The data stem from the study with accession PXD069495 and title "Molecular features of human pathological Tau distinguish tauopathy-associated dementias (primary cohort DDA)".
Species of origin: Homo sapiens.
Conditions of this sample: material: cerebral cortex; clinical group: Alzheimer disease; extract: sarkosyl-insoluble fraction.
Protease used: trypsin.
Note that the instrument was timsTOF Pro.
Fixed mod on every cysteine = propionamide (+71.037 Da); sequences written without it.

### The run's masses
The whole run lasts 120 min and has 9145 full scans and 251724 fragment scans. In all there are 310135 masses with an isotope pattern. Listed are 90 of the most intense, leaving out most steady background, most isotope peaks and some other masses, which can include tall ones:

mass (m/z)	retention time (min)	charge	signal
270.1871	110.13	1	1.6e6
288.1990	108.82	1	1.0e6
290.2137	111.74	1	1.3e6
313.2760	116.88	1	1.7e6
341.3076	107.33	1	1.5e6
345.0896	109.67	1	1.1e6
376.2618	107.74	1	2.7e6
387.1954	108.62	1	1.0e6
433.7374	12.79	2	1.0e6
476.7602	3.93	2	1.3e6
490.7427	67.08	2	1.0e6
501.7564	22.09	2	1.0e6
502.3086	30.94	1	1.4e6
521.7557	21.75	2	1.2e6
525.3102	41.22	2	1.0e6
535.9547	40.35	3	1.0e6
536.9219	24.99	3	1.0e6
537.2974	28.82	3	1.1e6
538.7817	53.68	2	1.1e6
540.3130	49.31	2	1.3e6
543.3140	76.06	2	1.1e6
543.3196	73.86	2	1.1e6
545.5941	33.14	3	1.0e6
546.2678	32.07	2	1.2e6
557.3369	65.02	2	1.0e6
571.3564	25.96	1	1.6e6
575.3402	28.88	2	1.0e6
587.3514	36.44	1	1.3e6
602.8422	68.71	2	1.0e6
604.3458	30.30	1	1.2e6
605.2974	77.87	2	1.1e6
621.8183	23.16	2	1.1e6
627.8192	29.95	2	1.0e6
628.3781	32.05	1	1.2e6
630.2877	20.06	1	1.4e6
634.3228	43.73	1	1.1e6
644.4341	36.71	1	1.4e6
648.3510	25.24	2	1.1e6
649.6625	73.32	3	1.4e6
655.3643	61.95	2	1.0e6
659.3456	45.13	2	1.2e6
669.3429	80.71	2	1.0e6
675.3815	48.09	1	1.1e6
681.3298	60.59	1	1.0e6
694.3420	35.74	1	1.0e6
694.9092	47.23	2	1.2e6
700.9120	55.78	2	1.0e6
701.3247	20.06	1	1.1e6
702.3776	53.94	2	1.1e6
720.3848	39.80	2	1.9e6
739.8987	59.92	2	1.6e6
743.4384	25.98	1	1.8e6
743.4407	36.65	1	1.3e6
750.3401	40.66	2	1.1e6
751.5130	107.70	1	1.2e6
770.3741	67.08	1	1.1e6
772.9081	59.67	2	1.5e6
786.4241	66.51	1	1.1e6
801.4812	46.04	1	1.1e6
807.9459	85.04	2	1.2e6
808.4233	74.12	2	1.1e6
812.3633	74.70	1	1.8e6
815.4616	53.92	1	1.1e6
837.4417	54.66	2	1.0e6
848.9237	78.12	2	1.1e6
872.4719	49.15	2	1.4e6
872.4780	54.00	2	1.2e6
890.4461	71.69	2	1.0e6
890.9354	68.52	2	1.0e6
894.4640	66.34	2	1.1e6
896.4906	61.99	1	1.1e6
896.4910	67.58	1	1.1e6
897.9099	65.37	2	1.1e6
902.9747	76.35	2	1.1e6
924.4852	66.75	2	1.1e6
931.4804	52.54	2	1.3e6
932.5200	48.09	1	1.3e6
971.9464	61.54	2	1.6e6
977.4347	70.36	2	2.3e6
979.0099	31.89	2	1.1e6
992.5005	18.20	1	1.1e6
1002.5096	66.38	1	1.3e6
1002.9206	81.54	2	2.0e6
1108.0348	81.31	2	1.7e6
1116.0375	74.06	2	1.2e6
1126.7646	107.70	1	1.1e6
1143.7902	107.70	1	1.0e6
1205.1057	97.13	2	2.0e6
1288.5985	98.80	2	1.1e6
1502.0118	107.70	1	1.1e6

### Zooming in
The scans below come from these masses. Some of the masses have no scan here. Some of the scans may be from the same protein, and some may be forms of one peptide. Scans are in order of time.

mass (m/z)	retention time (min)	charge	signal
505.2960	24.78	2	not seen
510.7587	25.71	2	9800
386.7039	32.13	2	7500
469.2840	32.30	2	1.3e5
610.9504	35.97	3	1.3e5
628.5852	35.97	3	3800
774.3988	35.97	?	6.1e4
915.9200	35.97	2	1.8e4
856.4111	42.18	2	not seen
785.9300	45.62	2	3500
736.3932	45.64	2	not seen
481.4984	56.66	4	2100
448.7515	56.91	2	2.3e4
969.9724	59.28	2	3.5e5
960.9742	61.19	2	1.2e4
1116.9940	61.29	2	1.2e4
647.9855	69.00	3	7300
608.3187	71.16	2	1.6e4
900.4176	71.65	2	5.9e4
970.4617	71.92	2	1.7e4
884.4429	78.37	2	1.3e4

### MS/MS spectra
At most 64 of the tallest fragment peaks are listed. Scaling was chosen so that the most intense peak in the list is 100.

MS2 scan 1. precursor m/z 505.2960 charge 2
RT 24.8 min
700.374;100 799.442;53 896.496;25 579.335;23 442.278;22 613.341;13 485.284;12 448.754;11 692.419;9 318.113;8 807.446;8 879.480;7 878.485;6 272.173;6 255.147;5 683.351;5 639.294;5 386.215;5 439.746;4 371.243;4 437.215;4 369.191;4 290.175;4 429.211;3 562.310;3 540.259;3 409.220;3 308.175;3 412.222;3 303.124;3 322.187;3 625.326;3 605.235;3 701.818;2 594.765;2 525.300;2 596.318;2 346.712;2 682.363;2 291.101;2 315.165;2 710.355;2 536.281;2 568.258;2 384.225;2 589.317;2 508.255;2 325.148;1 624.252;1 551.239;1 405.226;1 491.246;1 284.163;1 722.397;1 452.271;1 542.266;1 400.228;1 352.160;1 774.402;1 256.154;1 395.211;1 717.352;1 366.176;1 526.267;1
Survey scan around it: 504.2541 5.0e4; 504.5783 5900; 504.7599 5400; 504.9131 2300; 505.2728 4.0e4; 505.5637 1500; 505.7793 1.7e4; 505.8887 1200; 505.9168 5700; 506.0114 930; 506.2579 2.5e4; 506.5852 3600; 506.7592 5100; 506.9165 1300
Assigned peaks: 272.173 (y2 +PR); 386.215 (y3 +N); 485.284 (y4 +V); 613.341 (y5 +Q); 700.374 (y6 +S); 799.442 (y7 +V); 400.228 (y7²⁺); 896.496 (y8 +P); 448.754 (y8²⁺); 525.300 (b5); 255.147 (y2-NH3); 369.191 (y3-NH3); 596.318 (y5-NH3); 682.363 (y6-H2O); 683.351 (y6-NH3); 878.485 (y8-H2O); 439.746 (y8-H2O²⁺); 284.163 (internal PVS); 315.165 (internal VSQ); 412.222 (internal PVSQ); 429.211 (internal SQVN)
Leading candidate: IPVSQVNPR (99%)
Protein: Sodium/potassium-transporting ATPase subunit alpha-3 (ATP1A3, P13637) (or a close relative)

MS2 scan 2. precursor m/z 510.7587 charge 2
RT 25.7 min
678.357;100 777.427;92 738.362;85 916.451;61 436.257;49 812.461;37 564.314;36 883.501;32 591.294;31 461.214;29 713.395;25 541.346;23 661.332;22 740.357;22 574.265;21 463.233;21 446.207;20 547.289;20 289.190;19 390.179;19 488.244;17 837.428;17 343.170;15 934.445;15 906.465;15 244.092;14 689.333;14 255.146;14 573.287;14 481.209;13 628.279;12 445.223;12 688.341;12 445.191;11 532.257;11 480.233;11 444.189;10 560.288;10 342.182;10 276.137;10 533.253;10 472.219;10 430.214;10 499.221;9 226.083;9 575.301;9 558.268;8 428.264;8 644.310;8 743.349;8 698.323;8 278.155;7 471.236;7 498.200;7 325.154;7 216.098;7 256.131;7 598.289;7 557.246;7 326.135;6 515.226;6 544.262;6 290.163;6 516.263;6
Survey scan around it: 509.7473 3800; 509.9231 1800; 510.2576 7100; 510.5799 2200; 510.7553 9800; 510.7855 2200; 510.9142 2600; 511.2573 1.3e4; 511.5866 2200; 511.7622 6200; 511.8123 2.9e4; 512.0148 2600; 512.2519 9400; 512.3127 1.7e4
Assigned peaks: 278.155 (y2 +MK); 463.233 (y4 +QG); 591.294 (y5 +Q); 738.362 (y6 +F); 837.428 (y7 +V); 906.465 (y8 +S(-18.01)); 430.214 (b4); 558.268 (b5 +Q); 743.349 (b7 +QG); 446.207 (y4-NH3); 574.265 (y5-NH3); 445.223 (y8-NH3²⁺); 255.146 (a3); 445.191 (internal QQGM); 461.214 (internal FQQG)
Leading candidate: NS(-18.01)VFQQGMK (90%)
Protein: Sodium/potassium-transporting ATPase subunit alpha-3 (ATP1A3, P13637) (or a close relative)

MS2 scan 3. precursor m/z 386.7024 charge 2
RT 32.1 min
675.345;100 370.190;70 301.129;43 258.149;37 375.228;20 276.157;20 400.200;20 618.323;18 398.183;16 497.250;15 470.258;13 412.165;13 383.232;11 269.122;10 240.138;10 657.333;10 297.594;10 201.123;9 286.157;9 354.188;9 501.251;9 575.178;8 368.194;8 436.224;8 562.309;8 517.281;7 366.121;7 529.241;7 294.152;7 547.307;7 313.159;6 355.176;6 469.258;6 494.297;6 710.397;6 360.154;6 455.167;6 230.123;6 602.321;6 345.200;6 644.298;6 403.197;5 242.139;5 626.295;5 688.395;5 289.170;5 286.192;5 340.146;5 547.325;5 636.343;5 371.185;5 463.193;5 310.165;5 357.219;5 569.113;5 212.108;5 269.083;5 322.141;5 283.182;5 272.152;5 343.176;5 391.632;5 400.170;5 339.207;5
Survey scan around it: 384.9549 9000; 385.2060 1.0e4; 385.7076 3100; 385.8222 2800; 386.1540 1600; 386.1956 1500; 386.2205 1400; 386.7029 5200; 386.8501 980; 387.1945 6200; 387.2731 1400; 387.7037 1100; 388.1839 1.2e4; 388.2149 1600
Assigned peaks: 276.157 (y2 +EK); 375.228 (y3 +V); 618.323 (y5 +GW); 675.345 (y6 +G); 398.183 (b4); 497.250 (b5 +V); 626.295 (b6 +E); 258.149 (y2-H2O); 357.219 (y3-H2O); 272.152 (y4-H2O²⁺); 657.333 (y6-H2O); 370.190 (a4); 469.258 (a5); 301.129 (internal GGW); 343.176 (internal GWV); 400.200 (internal GGWV)
Leading candidate: PGGWVEK (98%)
Protein: Sodium/potassium-transporting ATPase subunit alpha-3 (ATP1A3, P13637) (or a close relative)

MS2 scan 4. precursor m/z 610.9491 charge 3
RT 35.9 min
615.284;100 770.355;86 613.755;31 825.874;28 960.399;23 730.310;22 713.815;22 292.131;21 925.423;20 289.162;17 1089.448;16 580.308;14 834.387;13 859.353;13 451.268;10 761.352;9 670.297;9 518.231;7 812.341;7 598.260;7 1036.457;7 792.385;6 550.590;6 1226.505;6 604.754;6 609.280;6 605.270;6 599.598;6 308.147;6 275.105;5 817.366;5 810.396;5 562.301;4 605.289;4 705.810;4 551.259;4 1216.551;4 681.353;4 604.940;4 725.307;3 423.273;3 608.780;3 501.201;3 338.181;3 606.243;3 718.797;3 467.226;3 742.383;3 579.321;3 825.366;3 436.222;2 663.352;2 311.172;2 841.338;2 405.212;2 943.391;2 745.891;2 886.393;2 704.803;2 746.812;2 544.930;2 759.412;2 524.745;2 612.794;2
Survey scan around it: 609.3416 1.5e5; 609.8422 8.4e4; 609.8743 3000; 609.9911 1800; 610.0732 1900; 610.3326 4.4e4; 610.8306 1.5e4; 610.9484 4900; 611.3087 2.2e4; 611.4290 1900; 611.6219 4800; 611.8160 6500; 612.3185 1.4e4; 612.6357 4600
Assigned peaks: 289.162 (y2 +NR); 518.231 (y4 +ND); 615.284 (y5 +P); 308.147 (y5²⁺); 730.310 (y6 +D); 859.353 (y7 +E); 960.399 (y8 +T); 1089.448 (y9 +E); 1226.505 (y10 +H); 613.755 (y10²⁺); 670.297 (y11²⁺ +I); 713.815 (y12²⁺ +S); 770.355 (y13²⁺ +L); 834.387 (y14²⁺ +Q); 292.131 (b2 +YQ); 405.212 (b3 +L); 742.383 (b6 +SIH); 436.222 (b7²⁺ +E); 551.259 (b9²⁺ +TE); 1216.551 (b10 +D); 608.780 (b10²⁺); 501.201 (y4-NH3); 598.260 (y5-NH3); 841.338 (y7-H2O); 943.391 (y8-NH3); 604.754 (y10-H2O²⁺); 704.803 (y12-H2O²⁺); 761.352 (y13-H2O²⁺); 825.366 (y14-H2O²⁺); 825.874 (y14-NH3²⁺); 275.105 (b2-NH3); 705.810 (b12-NH3²⁺); 604.940 (prec-H2O³⁺); 605.270 (prec-NH3³⁺); 338.181 (internal SIH); 451.268 (internal LSIH); 467.226 (internal SIHE)
Leading candidate: YQLSIHETEDPNDNR (99%)
Protein: Sodium/potassium-transporting ATPase subunit alpha-3 (ATP1A3, P13637)

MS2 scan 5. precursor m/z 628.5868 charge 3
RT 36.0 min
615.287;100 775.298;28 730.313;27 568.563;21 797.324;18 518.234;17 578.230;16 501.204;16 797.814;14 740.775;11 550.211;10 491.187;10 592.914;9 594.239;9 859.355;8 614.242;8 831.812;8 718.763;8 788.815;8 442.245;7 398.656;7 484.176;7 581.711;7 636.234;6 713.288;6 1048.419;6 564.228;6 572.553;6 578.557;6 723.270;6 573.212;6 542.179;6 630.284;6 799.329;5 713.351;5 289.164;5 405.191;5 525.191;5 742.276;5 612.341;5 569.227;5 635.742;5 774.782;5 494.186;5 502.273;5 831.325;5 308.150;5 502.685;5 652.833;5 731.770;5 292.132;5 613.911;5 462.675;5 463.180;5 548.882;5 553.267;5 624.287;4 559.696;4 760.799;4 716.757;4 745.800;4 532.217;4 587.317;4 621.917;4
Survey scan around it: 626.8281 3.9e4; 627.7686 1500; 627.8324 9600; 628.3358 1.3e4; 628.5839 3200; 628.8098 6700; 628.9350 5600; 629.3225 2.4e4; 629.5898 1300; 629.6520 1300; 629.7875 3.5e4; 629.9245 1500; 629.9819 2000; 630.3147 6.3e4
Compared with scan 4, this peptide measures about 52.91 Da heavier. The peaks in common include scan 4's b2, y2, y4, y5, y5²⁺, y6 and y7. Shifted by that mass, divided by the ion's charge: that scan's b7²⁺ to 462.675.
Assigned peaks: 289.164 (y2 +NR); 518.234 (y4 +ND); 615.287 (y5 +P); 308.150 (y5²⁺); 730.313 (y6 +D); 859.355 (y7 +E); 292.132 (b2 +YQ); 462.675 (b7²⁺); 740.775 (b12²⁺); 501.204 (y4-NH3); 713.288 (y6-NH3); 587.317 (b5-H2O); 731.770 (b12-H2O²⁺); 463.180 (b7²⁺+i)
Leading candidate: YQLSIHETEDPNDNR with an iron(III) ion in place of three protons (+52.911 Da) (unlocalised) (90%)
Protein: Sodium/potassium-transporting ATPase subunit alpha-3 (ATP1A3, P13637)

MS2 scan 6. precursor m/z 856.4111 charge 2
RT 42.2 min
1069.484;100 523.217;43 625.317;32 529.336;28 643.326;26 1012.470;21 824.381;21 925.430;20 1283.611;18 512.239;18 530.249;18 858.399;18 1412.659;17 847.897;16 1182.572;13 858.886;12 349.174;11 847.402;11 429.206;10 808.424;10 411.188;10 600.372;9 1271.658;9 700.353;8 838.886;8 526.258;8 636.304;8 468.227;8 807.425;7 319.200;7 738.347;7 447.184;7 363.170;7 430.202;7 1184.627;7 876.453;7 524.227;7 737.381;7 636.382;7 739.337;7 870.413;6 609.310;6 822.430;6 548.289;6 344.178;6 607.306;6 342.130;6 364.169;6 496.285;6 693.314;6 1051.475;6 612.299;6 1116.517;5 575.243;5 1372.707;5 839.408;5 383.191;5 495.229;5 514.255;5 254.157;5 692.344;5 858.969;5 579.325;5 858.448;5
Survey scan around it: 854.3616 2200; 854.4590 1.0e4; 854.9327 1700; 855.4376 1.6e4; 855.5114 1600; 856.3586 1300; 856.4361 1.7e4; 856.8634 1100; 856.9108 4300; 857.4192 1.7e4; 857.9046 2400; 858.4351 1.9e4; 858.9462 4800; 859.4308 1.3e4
Assigned peaks: 349.174 (y3 +SDK); 523.217 (y4 +C); 636.304 (y5 +I); 824.381 (y7 +ST); 925.430 (y8 +T); 1012.470 (y9 +S); 1069.484 (y10 +G); 1182.572 (y11 +L); 1283.611 (y12 +T); 1412.659 (y13 +E); 429.206 (b4); 530.249 (b5 +T); 643.326 (b6 +L); 700.353 (b7 +G); 1051.475 (y10-H2O); 411.188 (b4-H2O); 512.239 (b5-H2O); 625.317 (b6-H2O); 870.413 (b9-H2O); 847.402 (prec-H2O²⁺); 847.897 (prec-NH3²⁺)
Leading candidate: EAVETLGSTSTICSDK (99%)
Protein: Sodium/potassium-transporting ATPase subunit alpha-3 (ATP1A3, P13637) (or a close relative)

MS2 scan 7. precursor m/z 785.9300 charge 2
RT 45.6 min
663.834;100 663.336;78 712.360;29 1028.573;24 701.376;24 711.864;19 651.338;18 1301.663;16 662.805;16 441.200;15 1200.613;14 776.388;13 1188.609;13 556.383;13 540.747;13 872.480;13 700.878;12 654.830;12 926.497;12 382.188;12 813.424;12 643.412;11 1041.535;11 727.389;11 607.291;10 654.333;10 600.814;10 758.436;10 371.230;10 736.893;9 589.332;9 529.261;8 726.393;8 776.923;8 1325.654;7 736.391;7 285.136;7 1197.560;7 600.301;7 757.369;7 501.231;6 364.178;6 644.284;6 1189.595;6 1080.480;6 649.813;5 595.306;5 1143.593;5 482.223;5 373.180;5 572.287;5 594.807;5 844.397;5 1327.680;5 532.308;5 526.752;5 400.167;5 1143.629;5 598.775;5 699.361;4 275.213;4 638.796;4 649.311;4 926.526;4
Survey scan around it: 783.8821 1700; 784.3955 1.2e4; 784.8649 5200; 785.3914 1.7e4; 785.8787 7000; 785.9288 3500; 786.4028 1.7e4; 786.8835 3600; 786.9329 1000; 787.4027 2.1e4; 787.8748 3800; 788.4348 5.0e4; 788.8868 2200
Assigned peaks: 275.213 (y2 +KK); 556.383 (y5 +PAL); 643.412 (y6 +S); 758.436 (y7 +D); 872.480 (y8 +N); 1028.573 (y10 +GV); 1143.593 (y11 +D); 1200.613 (y12 +G); 600.814 (y12²⁺); 1301.663 (y13 +T); 651.338 (y13²⁺); 700.878 (y14²⁺ +V); 736.391 (y15²⁺ +A); 371.230 (b4); 600.301 (b7 +GDG); 699.361 (b8 +V); 813.424 (b9 +N); 727.389 (y15-H2O²⁺); 776.923 (prec-H2O²⁺); 736.893 (y15²⁺+i)
Leading candidate: VAVTGDGVNDSPALKK (99%)
Protein: Sodium/potassium-transporting ATPase subunit alpha-3 (ATP1A3, P13637) (or a close relative)

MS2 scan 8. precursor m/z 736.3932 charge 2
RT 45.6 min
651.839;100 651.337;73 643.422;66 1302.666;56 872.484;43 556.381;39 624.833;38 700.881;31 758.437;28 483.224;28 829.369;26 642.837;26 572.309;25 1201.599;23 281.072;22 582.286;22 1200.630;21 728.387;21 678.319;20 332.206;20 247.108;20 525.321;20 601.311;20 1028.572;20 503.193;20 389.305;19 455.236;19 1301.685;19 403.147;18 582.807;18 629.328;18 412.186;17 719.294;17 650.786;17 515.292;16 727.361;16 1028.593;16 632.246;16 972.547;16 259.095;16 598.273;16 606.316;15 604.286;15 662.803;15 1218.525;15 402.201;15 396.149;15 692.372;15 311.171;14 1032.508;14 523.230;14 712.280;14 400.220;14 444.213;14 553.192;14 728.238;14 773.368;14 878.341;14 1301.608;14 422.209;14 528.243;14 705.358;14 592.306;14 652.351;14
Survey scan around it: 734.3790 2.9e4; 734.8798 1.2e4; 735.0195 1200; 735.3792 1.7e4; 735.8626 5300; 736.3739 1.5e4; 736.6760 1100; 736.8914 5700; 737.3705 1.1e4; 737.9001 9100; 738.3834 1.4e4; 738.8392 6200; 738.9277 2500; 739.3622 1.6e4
Compared with scan 7, this peptide measures about 99.07 Da lighter. The peaks in common include scan 7's y6, y7, y8, y10, y12, y13, y13²⁺ and y14²⁺.
Assigned peaks: 556.381 (y5); 643.422 (y6 +S); 758.437 (y7 +D); 872.484 (y8 +N); 1028.572 (y10 +GV); 572.309 (y11²⁺ +D); 1200.630 (y12 +G); 1301.685 (y13 +T); 651.337 (y13²⁺); 700.881 (y14²⁺ +V); 444.213 (b5); 829.369 (b9); 592.306 (y12-NH3²⁺); 642.837 (y13-NH3²⁺); 692.372 (y14-NH3²⁺); 311.171 (b4-H2O); 483.224 (b6-H2O); 582.286 (b7-H2O); 651.839 (y13²⁺+i)
Leading candidate: AVTGDGVNDSPALKK (99%)
Protein: Sodium/potassium-transporting ATPase subunit alpha-3 (ATP1A3, P13637) (or a close relative)

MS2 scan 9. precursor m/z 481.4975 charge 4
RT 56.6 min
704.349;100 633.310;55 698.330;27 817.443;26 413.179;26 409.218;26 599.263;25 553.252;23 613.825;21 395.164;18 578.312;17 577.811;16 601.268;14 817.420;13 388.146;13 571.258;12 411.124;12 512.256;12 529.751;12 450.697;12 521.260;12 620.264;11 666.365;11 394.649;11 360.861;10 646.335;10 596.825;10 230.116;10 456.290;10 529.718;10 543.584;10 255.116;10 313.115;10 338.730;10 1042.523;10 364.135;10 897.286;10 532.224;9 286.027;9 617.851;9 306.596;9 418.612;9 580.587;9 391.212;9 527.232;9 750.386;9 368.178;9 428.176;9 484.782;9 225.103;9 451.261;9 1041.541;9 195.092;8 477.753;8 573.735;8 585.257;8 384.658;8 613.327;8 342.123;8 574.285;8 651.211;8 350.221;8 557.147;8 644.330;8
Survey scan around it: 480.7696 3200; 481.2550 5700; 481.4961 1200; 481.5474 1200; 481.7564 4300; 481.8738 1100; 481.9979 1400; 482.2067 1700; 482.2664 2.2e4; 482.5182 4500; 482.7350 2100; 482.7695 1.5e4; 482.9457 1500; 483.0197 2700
Assigned peaks: 633.310 (y5); 704.349 (y6 +A); 817.443 (y7 +I); 409.218 (y7²⁺); 477.753 (y8²⁺ +H); 1041.541 (y9 +S); 521.260 (y9²⁺); 577.811 (y10²⁺ +L); 613.327 (y11²⁺ +A); 413.179 (b4); 599.263 (b5 +W); 698.330 (b6 +V); 512.256 (y9-H2O²⁺); 395.164 (b4-H2O); 578.312 (y10²⁺+i)
Leading candidate: SSHTWVALSHIAGLCNR (99%)
Protein: Sodium/potassium-transporting ATPase subunit alpha-3 (ATP1A3, P13637)

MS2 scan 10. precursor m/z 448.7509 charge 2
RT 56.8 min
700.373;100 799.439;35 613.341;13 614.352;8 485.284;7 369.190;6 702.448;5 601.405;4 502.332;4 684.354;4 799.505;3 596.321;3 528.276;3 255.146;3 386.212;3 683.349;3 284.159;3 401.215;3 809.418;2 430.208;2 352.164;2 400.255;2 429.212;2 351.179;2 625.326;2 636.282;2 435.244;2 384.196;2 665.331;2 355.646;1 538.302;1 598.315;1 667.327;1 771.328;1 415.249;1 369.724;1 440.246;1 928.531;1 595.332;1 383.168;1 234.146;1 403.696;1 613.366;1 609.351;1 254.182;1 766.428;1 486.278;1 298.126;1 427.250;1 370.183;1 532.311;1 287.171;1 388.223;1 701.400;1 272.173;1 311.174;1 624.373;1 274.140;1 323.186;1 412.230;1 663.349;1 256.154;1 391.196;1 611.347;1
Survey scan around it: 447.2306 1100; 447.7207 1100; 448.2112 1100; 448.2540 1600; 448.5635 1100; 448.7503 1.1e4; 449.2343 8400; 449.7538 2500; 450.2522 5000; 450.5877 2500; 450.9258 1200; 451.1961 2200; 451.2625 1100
Compared with scan 1, this peptide measures about 113.09 Da lighter. The peaks in common include that scan's y2, y3, y4, y5, y6 and y7.
Assigned peaks: 272.173 (y2 +PR); 386.212 (y3 +N); 485.284 (y4 +V); 613.341 (y5 +Q); 700.373 (y6 +S); 799.439 (y7 +V); 284.159 (b3 +PVS); 625.326 (b6 +QVN); 255.146 (y2-NH3); 369.190 (y3-NH3); 596.321 (y5-NH3); 683.349 (y6-NH3)
Leading candidate: PVSQVNPR (99%)
Protein: Sodium/potassium-transporting ATPase subunit alpha-3 (ATP1A3, P13637) (or a close relative)

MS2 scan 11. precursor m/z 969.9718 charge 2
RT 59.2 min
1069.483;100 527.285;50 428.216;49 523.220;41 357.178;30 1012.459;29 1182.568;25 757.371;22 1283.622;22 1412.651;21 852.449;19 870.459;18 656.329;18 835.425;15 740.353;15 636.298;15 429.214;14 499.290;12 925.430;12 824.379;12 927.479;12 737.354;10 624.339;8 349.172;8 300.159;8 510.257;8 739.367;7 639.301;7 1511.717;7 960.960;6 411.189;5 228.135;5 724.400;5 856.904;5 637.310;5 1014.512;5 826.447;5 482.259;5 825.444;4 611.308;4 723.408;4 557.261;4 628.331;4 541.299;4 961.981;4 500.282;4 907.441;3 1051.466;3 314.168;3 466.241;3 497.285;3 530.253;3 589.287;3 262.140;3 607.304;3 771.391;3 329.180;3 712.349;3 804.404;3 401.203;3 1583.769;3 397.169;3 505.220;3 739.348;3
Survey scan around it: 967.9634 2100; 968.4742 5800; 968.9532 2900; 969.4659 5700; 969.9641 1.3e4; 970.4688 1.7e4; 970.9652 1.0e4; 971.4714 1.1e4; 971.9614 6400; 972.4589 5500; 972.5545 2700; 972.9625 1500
Compared with scan 6, this peptide measures about 227.12 Da heavier. Recurring here: scan 6's y5, y7, y8, y9, y10, y11, y12 and y13. Moved by the same mass: that scan's b4 to 656.329 (b6 here), b5 to 757.371 (b7 here), b6 to 870.459 (b8 here), b7 to 927.479 (b9 here).
Assigned peaks: 262.140 (y2 +DK); 349.172 (y3 +S); 523.220 (y4 +C); 636.298 (y5 +I); 737.354 (y6 +T); 824.379 (y7 +S); 925.430 (y8 +T); 1012.459 (y9 +S); 1069.483 (y10 +G); 1182.568 (y11 +L); 1283.622 (y12 +T); 1412.651 (y13 +E); 1511.717 (y14 +V); 228.135 (b2 +NL); 357.178 (b3 +E); 428.216 (b4 +A); 527.285 (b5 +V); 656.329 (b6 +E); 757.371 (b7 +T); 870.459 (b8 +L); 927.479 (b9 +G); 1014.512 (b10 +S); 1051.466 (y10-H2O); 411.189 (b4-NH3); 510.257 (b5-NH3); 639.301 (b6-NH3); 739.367 (b7-H2O); 740.353 (b7-NH3); 852.449 (b8-H2O); 329.180 (a3); 499.290 (a5); 628.331 (a6); 960.960 (prec-H2O²⁺); 401.203 (internal AVET)
Leading candidate: NLEAVETLGSTSTICSDK (99%)
Protein: Sodium/potassium-transporting ATPase subunit alpha-3 (ATP1A3, P13637) (or a close relative)

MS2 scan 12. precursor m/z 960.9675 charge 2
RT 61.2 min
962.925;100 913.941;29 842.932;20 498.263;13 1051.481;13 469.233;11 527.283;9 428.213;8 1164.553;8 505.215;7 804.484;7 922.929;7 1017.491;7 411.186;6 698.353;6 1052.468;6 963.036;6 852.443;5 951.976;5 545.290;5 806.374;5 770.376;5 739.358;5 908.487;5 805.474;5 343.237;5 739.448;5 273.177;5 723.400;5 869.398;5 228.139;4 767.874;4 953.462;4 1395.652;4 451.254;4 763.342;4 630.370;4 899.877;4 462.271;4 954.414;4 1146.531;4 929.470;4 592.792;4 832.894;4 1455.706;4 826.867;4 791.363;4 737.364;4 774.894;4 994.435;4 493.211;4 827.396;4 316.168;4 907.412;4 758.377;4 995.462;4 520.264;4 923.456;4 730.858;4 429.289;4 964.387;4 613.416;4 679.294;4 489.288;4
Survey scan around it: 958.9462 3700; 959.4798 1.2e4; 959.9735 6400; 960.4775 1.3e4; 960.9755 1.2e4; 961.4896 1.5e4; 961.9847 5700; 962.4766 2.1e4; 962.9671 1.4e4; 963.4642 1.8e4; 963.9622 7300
Assigned peaks: 505.215 (y4); 806.374 (y7 +STI); 907.412 (y8 +T); 994.435 (y9 +S); 1051.481 (y10 +G); 1164.553 (y11 +L); 228.139 (b2 +NL); 428.213 (b4 +EA); 527.283 (b5 +V); 1146.531 (y11-H2O); 411.186 (b4-NH3); 739.358 (b7-H2O); 852.443 (b8-H2O); 951.976 (prec-H2O²⁺)
Leading candidate: NLEAVETLGSTSTICS(-18.01)DK (20%); else NLEAVETLGSTSTICSD(-18.01)K (20%)
Too few site-determining ions to place the modification firmly.
Protein: Sodium/potassium-transporting ATPase subunit alpha-3 (ATP1A3, P13637) (or a close relative), if the peptide is right

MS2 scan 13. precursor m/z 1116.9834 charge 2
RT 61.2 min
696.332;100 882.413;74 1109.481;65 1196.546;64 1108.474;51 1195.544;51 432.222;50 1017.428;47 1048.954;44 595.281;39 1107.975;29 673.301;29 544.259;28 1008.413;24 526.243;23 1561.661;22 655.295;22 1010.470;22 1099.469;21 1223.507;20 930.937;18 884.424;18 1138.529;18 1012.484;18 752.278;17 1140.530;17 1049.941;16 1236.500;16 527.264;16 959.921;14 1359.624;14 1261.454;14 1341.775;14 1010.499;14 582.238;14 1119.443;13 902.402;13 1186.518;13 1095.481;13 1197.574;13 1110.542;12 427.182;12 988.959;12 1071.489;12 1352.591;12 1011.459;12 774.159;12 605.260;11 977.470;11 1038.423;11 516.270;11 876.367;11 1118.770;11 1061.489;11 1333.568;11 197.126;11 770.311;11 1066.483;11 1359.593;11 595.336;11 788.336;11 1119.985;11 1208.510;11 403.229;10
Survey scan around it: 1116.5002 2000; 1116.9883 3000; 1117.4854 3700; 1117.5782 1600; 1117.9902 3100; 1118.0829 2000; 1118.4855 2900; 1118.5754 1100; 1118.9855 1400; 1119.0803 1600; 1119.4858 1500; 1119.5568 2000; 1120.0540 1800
Assigned peaks: 432.222 (y3 +EQR); 595.281 (y4 +Y); 696.332 (y5 +T); 882.413 (y6 +W); 1010.470 (y7 +Q); 1138.529 (y8 +Q); 1195.544 (y9 +G); 1066.483 (y17²⁺); 544.259 (b5); 673.301 (b6 +E); 788.336 (b7 +D); 1038.423 (b9 +SY); 1223.507 (b11 +GQ); 1008.413 (y16-NH3²⁺); 526.243 (b5-H2O); 655.295 (b6-H2O); 770.311 (b7-H2O); 1333.568 (b12-H2O); 516.270 (a5); 1107.975 (prec-H2O²⁺); 1108.474 (prec-NH3²⁺); 1196.546 (y9+i)
Leading candidate: TVN(+0.98)DLEDSYGQQWTYEQR (90%)
Protein: Sodium/potassium-transporting ATPase subunit alpha-3 (ATP1A3, P13637)

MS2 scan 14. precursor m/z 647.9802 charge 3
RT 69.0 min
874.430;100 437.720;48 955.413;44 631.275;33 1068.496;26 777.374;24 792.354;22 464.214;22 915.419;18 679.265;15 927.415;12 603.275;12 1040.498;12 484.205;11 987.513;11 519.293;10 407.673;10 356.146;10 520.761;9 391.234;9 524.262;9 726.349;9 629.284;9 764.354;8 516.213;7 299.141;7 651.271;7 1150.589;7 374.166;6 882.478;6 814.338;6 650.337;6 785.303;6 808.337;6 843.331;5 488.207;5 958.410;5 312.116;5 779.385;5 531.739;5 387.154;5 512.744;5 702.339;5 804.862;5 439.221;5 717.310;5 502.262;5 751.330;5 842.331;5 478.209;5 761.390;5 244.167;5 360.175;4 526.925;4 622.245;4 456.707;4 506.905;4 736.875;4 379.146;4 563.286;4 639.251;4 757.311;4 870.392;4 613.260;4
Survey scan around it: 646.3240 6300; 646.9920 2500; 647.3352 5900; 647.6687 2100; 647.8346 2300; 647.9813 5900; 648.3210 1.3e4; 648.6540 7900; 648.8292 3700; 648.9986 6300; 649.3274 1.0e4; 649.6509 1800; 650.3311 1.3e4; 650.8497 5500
Assigned peaks: 244.167 (y2 +PK); 391.234 (y3 +F); 519.293 (y4 +Q); 777.374 (y6 +EE); 874.430 (y7 +P); 437.720 (y7²⁺); 987.513 (y8 +L); 1150.589 (y9 +Y); 629.284 (b5); 792.354 (b6 +Y); 955.413 (b7 +Y); 478.209 (b7²⁺); 1068.496 (b8 +L); 502.262 (y4-NH3); 764.354 (a6); 927.415 (a7); 1040.498 (a8); 356.146 (internal PEE); 379.146 (internal GFC); 387.154 (internal EEQ); 484.205 (internal PEEQ); 622.245 (internal FCHY); 631.275 (internal PEEQF)
Leading candidate: LGFCHYYLPEEQFPK (99%)
Protein: Sodium/potassium-transporting ATPase subunit alpha-3 (ATP1A3, P13637)

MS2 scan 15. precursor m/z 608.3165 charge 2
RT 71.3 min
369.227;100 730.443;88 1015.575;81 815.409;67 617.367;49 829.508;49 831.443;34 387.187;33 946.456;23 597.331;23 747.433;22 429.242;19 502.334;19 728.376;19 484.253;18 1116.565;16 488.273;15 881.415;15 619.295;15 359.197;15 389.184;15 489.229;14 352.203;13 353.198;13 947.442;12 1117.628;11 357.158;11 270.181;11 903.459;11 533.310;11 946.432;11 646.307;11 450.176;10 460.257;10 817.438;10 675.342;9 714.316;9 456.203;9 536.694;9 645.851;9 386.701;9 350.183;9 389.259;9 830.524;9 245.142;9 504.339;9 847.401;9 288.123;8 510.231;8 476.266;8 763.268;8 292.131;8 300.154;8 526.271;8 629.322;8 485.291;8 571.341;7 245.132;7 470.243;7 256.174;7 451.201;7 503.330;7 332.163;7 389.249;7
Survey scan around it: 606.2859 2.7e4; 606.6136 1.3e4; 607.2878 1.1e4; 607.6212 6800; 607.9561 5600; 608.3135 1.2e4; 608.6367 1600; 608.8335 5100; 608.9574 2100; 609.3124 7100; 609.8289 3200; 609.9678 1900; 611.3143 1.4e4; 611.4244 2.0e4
Assigned peaks: 369.227 (y3 +PPR); 484.253 (y4 +D); 597.331 (y5 +I); 728.376 (y6 +M); 815.409 (y7 +S); 946.456 (y8 +M); 1116.565 (y10 +GL); 270.181 (b3 +VGL); 619.295 (b6 +MSM); 847.401 (b8 +ID); 352.203 (y3-NH3); 470.243 (b5-H2O); 332.163 (internal LMS); 389.184 (internal GLMS)
Leading candidate: VGLMSMIDPPR (99%)
Protein: Sodium/potassium-transporting ATPase subunit alpha-3 (ATP1A3, P13637) (or a close relative)

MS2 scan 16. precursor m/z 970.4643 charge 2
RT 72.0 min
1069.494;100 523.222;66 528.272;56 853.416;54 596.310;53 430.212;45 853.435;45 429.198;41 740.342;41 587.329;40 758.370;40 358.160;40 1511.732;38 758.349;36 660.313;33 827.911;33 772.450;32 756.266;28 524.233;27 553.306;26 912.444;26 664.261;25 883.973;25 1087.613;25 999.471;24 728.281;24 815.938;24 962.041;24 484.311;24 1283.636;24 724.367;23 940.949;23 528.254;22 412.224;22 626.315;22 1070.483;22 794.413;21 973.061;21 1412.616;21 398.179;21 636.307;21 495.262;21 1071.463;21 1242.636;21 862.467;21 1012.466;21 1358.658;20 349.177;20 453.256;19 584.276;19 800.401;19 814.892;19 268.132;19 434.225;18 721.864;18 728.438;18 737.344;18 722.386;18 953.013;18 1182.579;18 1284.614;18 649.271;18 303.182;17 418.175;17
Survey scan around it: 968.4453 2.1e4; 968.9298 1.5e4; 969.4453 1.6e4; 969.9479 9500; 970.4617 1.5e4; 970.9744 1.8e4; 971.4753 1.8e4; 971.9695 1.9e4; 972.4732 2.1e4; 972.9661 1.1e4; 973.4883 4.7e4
Compared with scan 11, the neutral mass is about 0.98 Da heavier. Shared peaks include scan 11's y4, y5, y6, y9, y10, y11, y12 and y14. Shifted by that mass: scan 11's b3 to 358.160, b4 to 429.198, b5 to 528.272, b7 to 758.349.
Assigned peaks: 349.177 (y3 +SDK); 523.222 (y4 +C); 636.307 (y5 +I); 737.344 (y6 +T); 1012.466 (y9 +STS); 1069.494 (y10 +G); 1182.579 (y11 +L); 1283.636 (y12 +T); 1511.732 (y14 +VE); 358.160 (b3 +N(+0.98)LE); 429.198 (b4 +A); 528.272 (b5 +V); 758.349 (b7 +ET); 740.342 (b7-H2O); 853.435 (b8-H2O)
Leading candidate: N(+0.98)LEAVETLGSTSTICSDK (95%)
Protein: Sodium/potassium-transporting ATPase subunit alpha-3 (ATP1A3, P13637) (or a close relative)

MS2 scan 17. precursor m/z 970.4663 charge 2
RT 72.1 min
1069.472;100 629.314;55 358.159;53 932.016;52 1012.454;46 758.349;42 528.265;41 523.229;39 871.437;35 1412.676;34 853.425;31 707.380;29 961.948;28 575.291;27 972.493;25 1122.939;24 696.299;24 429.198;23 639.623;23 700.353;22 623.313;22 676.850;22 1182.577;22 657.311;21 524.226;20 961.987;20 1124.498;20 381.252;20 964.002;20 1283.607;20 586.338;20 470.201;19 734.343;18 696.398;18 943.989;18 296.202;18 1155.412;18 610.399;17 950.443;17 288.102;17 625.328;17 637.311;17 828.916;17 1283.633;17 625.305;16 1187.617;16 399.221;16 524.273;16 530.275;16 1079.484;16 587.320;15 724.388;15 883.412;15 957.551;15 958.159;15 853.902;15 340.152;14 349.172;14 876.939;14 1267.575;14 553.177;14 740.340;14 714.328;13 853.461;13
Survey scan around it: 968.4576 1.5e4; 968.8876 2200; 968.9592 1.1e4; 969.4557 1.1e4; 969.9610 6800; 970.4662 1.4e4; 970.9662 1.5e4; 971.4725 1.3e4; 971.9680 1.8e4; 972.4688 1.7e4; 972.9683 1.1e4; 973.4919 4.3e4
The same precursor as scan 16 and at about the same time. Recurring here: scan 16's b3, b4, b5, b7, y3, y9, y10 and y11.
Assigned peaks: 349.172 (y3 +SDK); 1012.454 (y9); 1069.472 (y10 +G); 1182.577 (y11 +L); 1283.607 (y12 +T); 1412.676 (y13 +E); 358.159 (b3 +N(+0.98)LE); 429.198 (b4 +A); 528.265 (b5 +V); 657.311 (b6 +E); 758.349 (b7 +T); 871.437 (b8 +L); 340.152 (b3-H2O); 740.340 (b7-H2O); 853.425 (b8-H2O); 629.314 (a6); 961.948 (prec-NH3²⁺)
Leading candidate: N(+0.98)LEAVETLGSTSTICSDK (90%)
Protein: Sodium/potassium-transporting ATPase subunit alpha-3 (ATP1A3, P13637) (or a close relative)

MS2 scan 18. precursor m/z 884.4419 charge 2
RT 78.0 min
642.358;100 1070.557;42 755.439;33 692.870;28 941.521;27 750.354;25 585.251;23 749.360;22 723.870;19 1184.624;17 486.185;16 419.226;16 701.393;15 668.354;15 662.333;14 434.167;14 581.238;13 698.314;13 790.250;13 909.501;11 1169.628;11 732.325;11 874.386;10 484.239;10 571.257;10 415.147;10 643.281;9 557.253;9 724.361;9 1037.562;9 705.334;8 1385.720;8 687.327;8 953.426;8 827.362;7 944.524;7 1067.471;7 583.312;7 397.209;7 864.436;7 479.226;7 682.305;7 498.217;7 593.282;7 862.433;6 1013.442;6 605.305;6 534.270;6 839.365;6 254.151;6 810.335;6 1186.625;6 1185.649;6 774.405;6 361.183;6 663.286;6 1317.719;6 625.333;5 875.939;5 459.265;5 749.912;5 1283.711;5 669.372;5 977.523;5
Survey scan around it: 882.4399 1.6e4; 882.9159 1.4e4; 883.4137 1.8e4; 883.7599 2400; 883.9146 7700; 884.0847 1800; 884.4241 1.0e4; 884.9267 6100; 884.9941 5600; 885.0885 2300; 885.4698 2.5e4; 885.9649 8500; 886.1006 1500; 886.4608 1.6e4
Assigned peaks: no ion series assigned
Leading candidate: no confident match

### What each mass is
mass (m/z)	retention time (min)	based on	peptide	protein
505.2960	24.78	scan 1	IPVSQVNPR	ATP1A3 (or a close relative)
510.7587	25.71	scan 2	NS(-18.01)VFQQGMK	ATP1A3 (or a close relative)
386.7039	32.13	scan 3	PGGWVEK	ATP1A3 (or a close relative)
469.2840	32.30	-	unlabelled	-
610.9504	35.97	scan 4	YQLSIHETEDPNDNR	ATP1A3
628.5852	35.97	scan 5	YQLSIHETEDPNDNR plus an iron(III) ion in place of three protons (+52.911 Da), site not determined	ATP1A3
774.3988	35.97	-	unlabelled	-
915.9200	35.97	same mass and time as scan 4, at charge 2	YQLSIHETEDPNDNR	ATP1A3
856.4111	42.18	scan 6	EAVETLGSTSTICSDK	ATP1A3 (or a close relative)
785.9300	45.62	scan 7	VAVTGDGVNDSPALKK	ATP1A3 (or a close relative)
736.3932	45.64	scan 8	AVTGDGVNDSPALKK	ATP1A3 (or a close relative)
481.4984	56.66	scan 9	SSHTWVALSHIAGLCNR	ATP1A3
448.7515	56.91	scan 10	PVSQVNPR	ATP1A3 (or a close relative)
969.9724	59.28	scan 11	NLEAVETLGSTSTICSDK	ATP1A3 (or a close relative)
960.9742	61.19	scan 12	NLEAVETLGSTSTICS(-18.01)DK (only a guess)	ATP1A3 (or a close relative), if the peptide is right
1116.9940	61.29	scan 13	TVN(+0.98)DLEDSYGQQWTYEQR	ATP1A3
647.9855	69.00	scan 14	LGFCHYYLPEEQFPK	ATP1A3
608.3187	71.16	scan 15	VGLMSMIDPPR	ATP1A3 (or a close relative)
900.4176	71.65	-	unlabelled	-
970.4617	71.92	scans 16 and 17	N(+0.98)LEAVETLGSTSTICSDK	ATP1A3 (or a close relative)
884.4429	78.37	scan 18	unlabelled	-

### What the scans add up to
- Scans 1, 2, 3, 4, 5, 6, 7, 8, 9, 10, 11, 13, 14, 15, 16 and 17: 13 peptides of Sodium/potassium-transporting ATPase subunit alpha-3 (ATP1A3, P13637). These scans cover residues 350-367, 404-420, 478-492, 543-557, 576-586, 640-648, 702-717, 884-901, 932-940 and 1003-1009 of its 1013 residues. 9 of the peptides could also come from a close relative. Scan 12 may belong here too.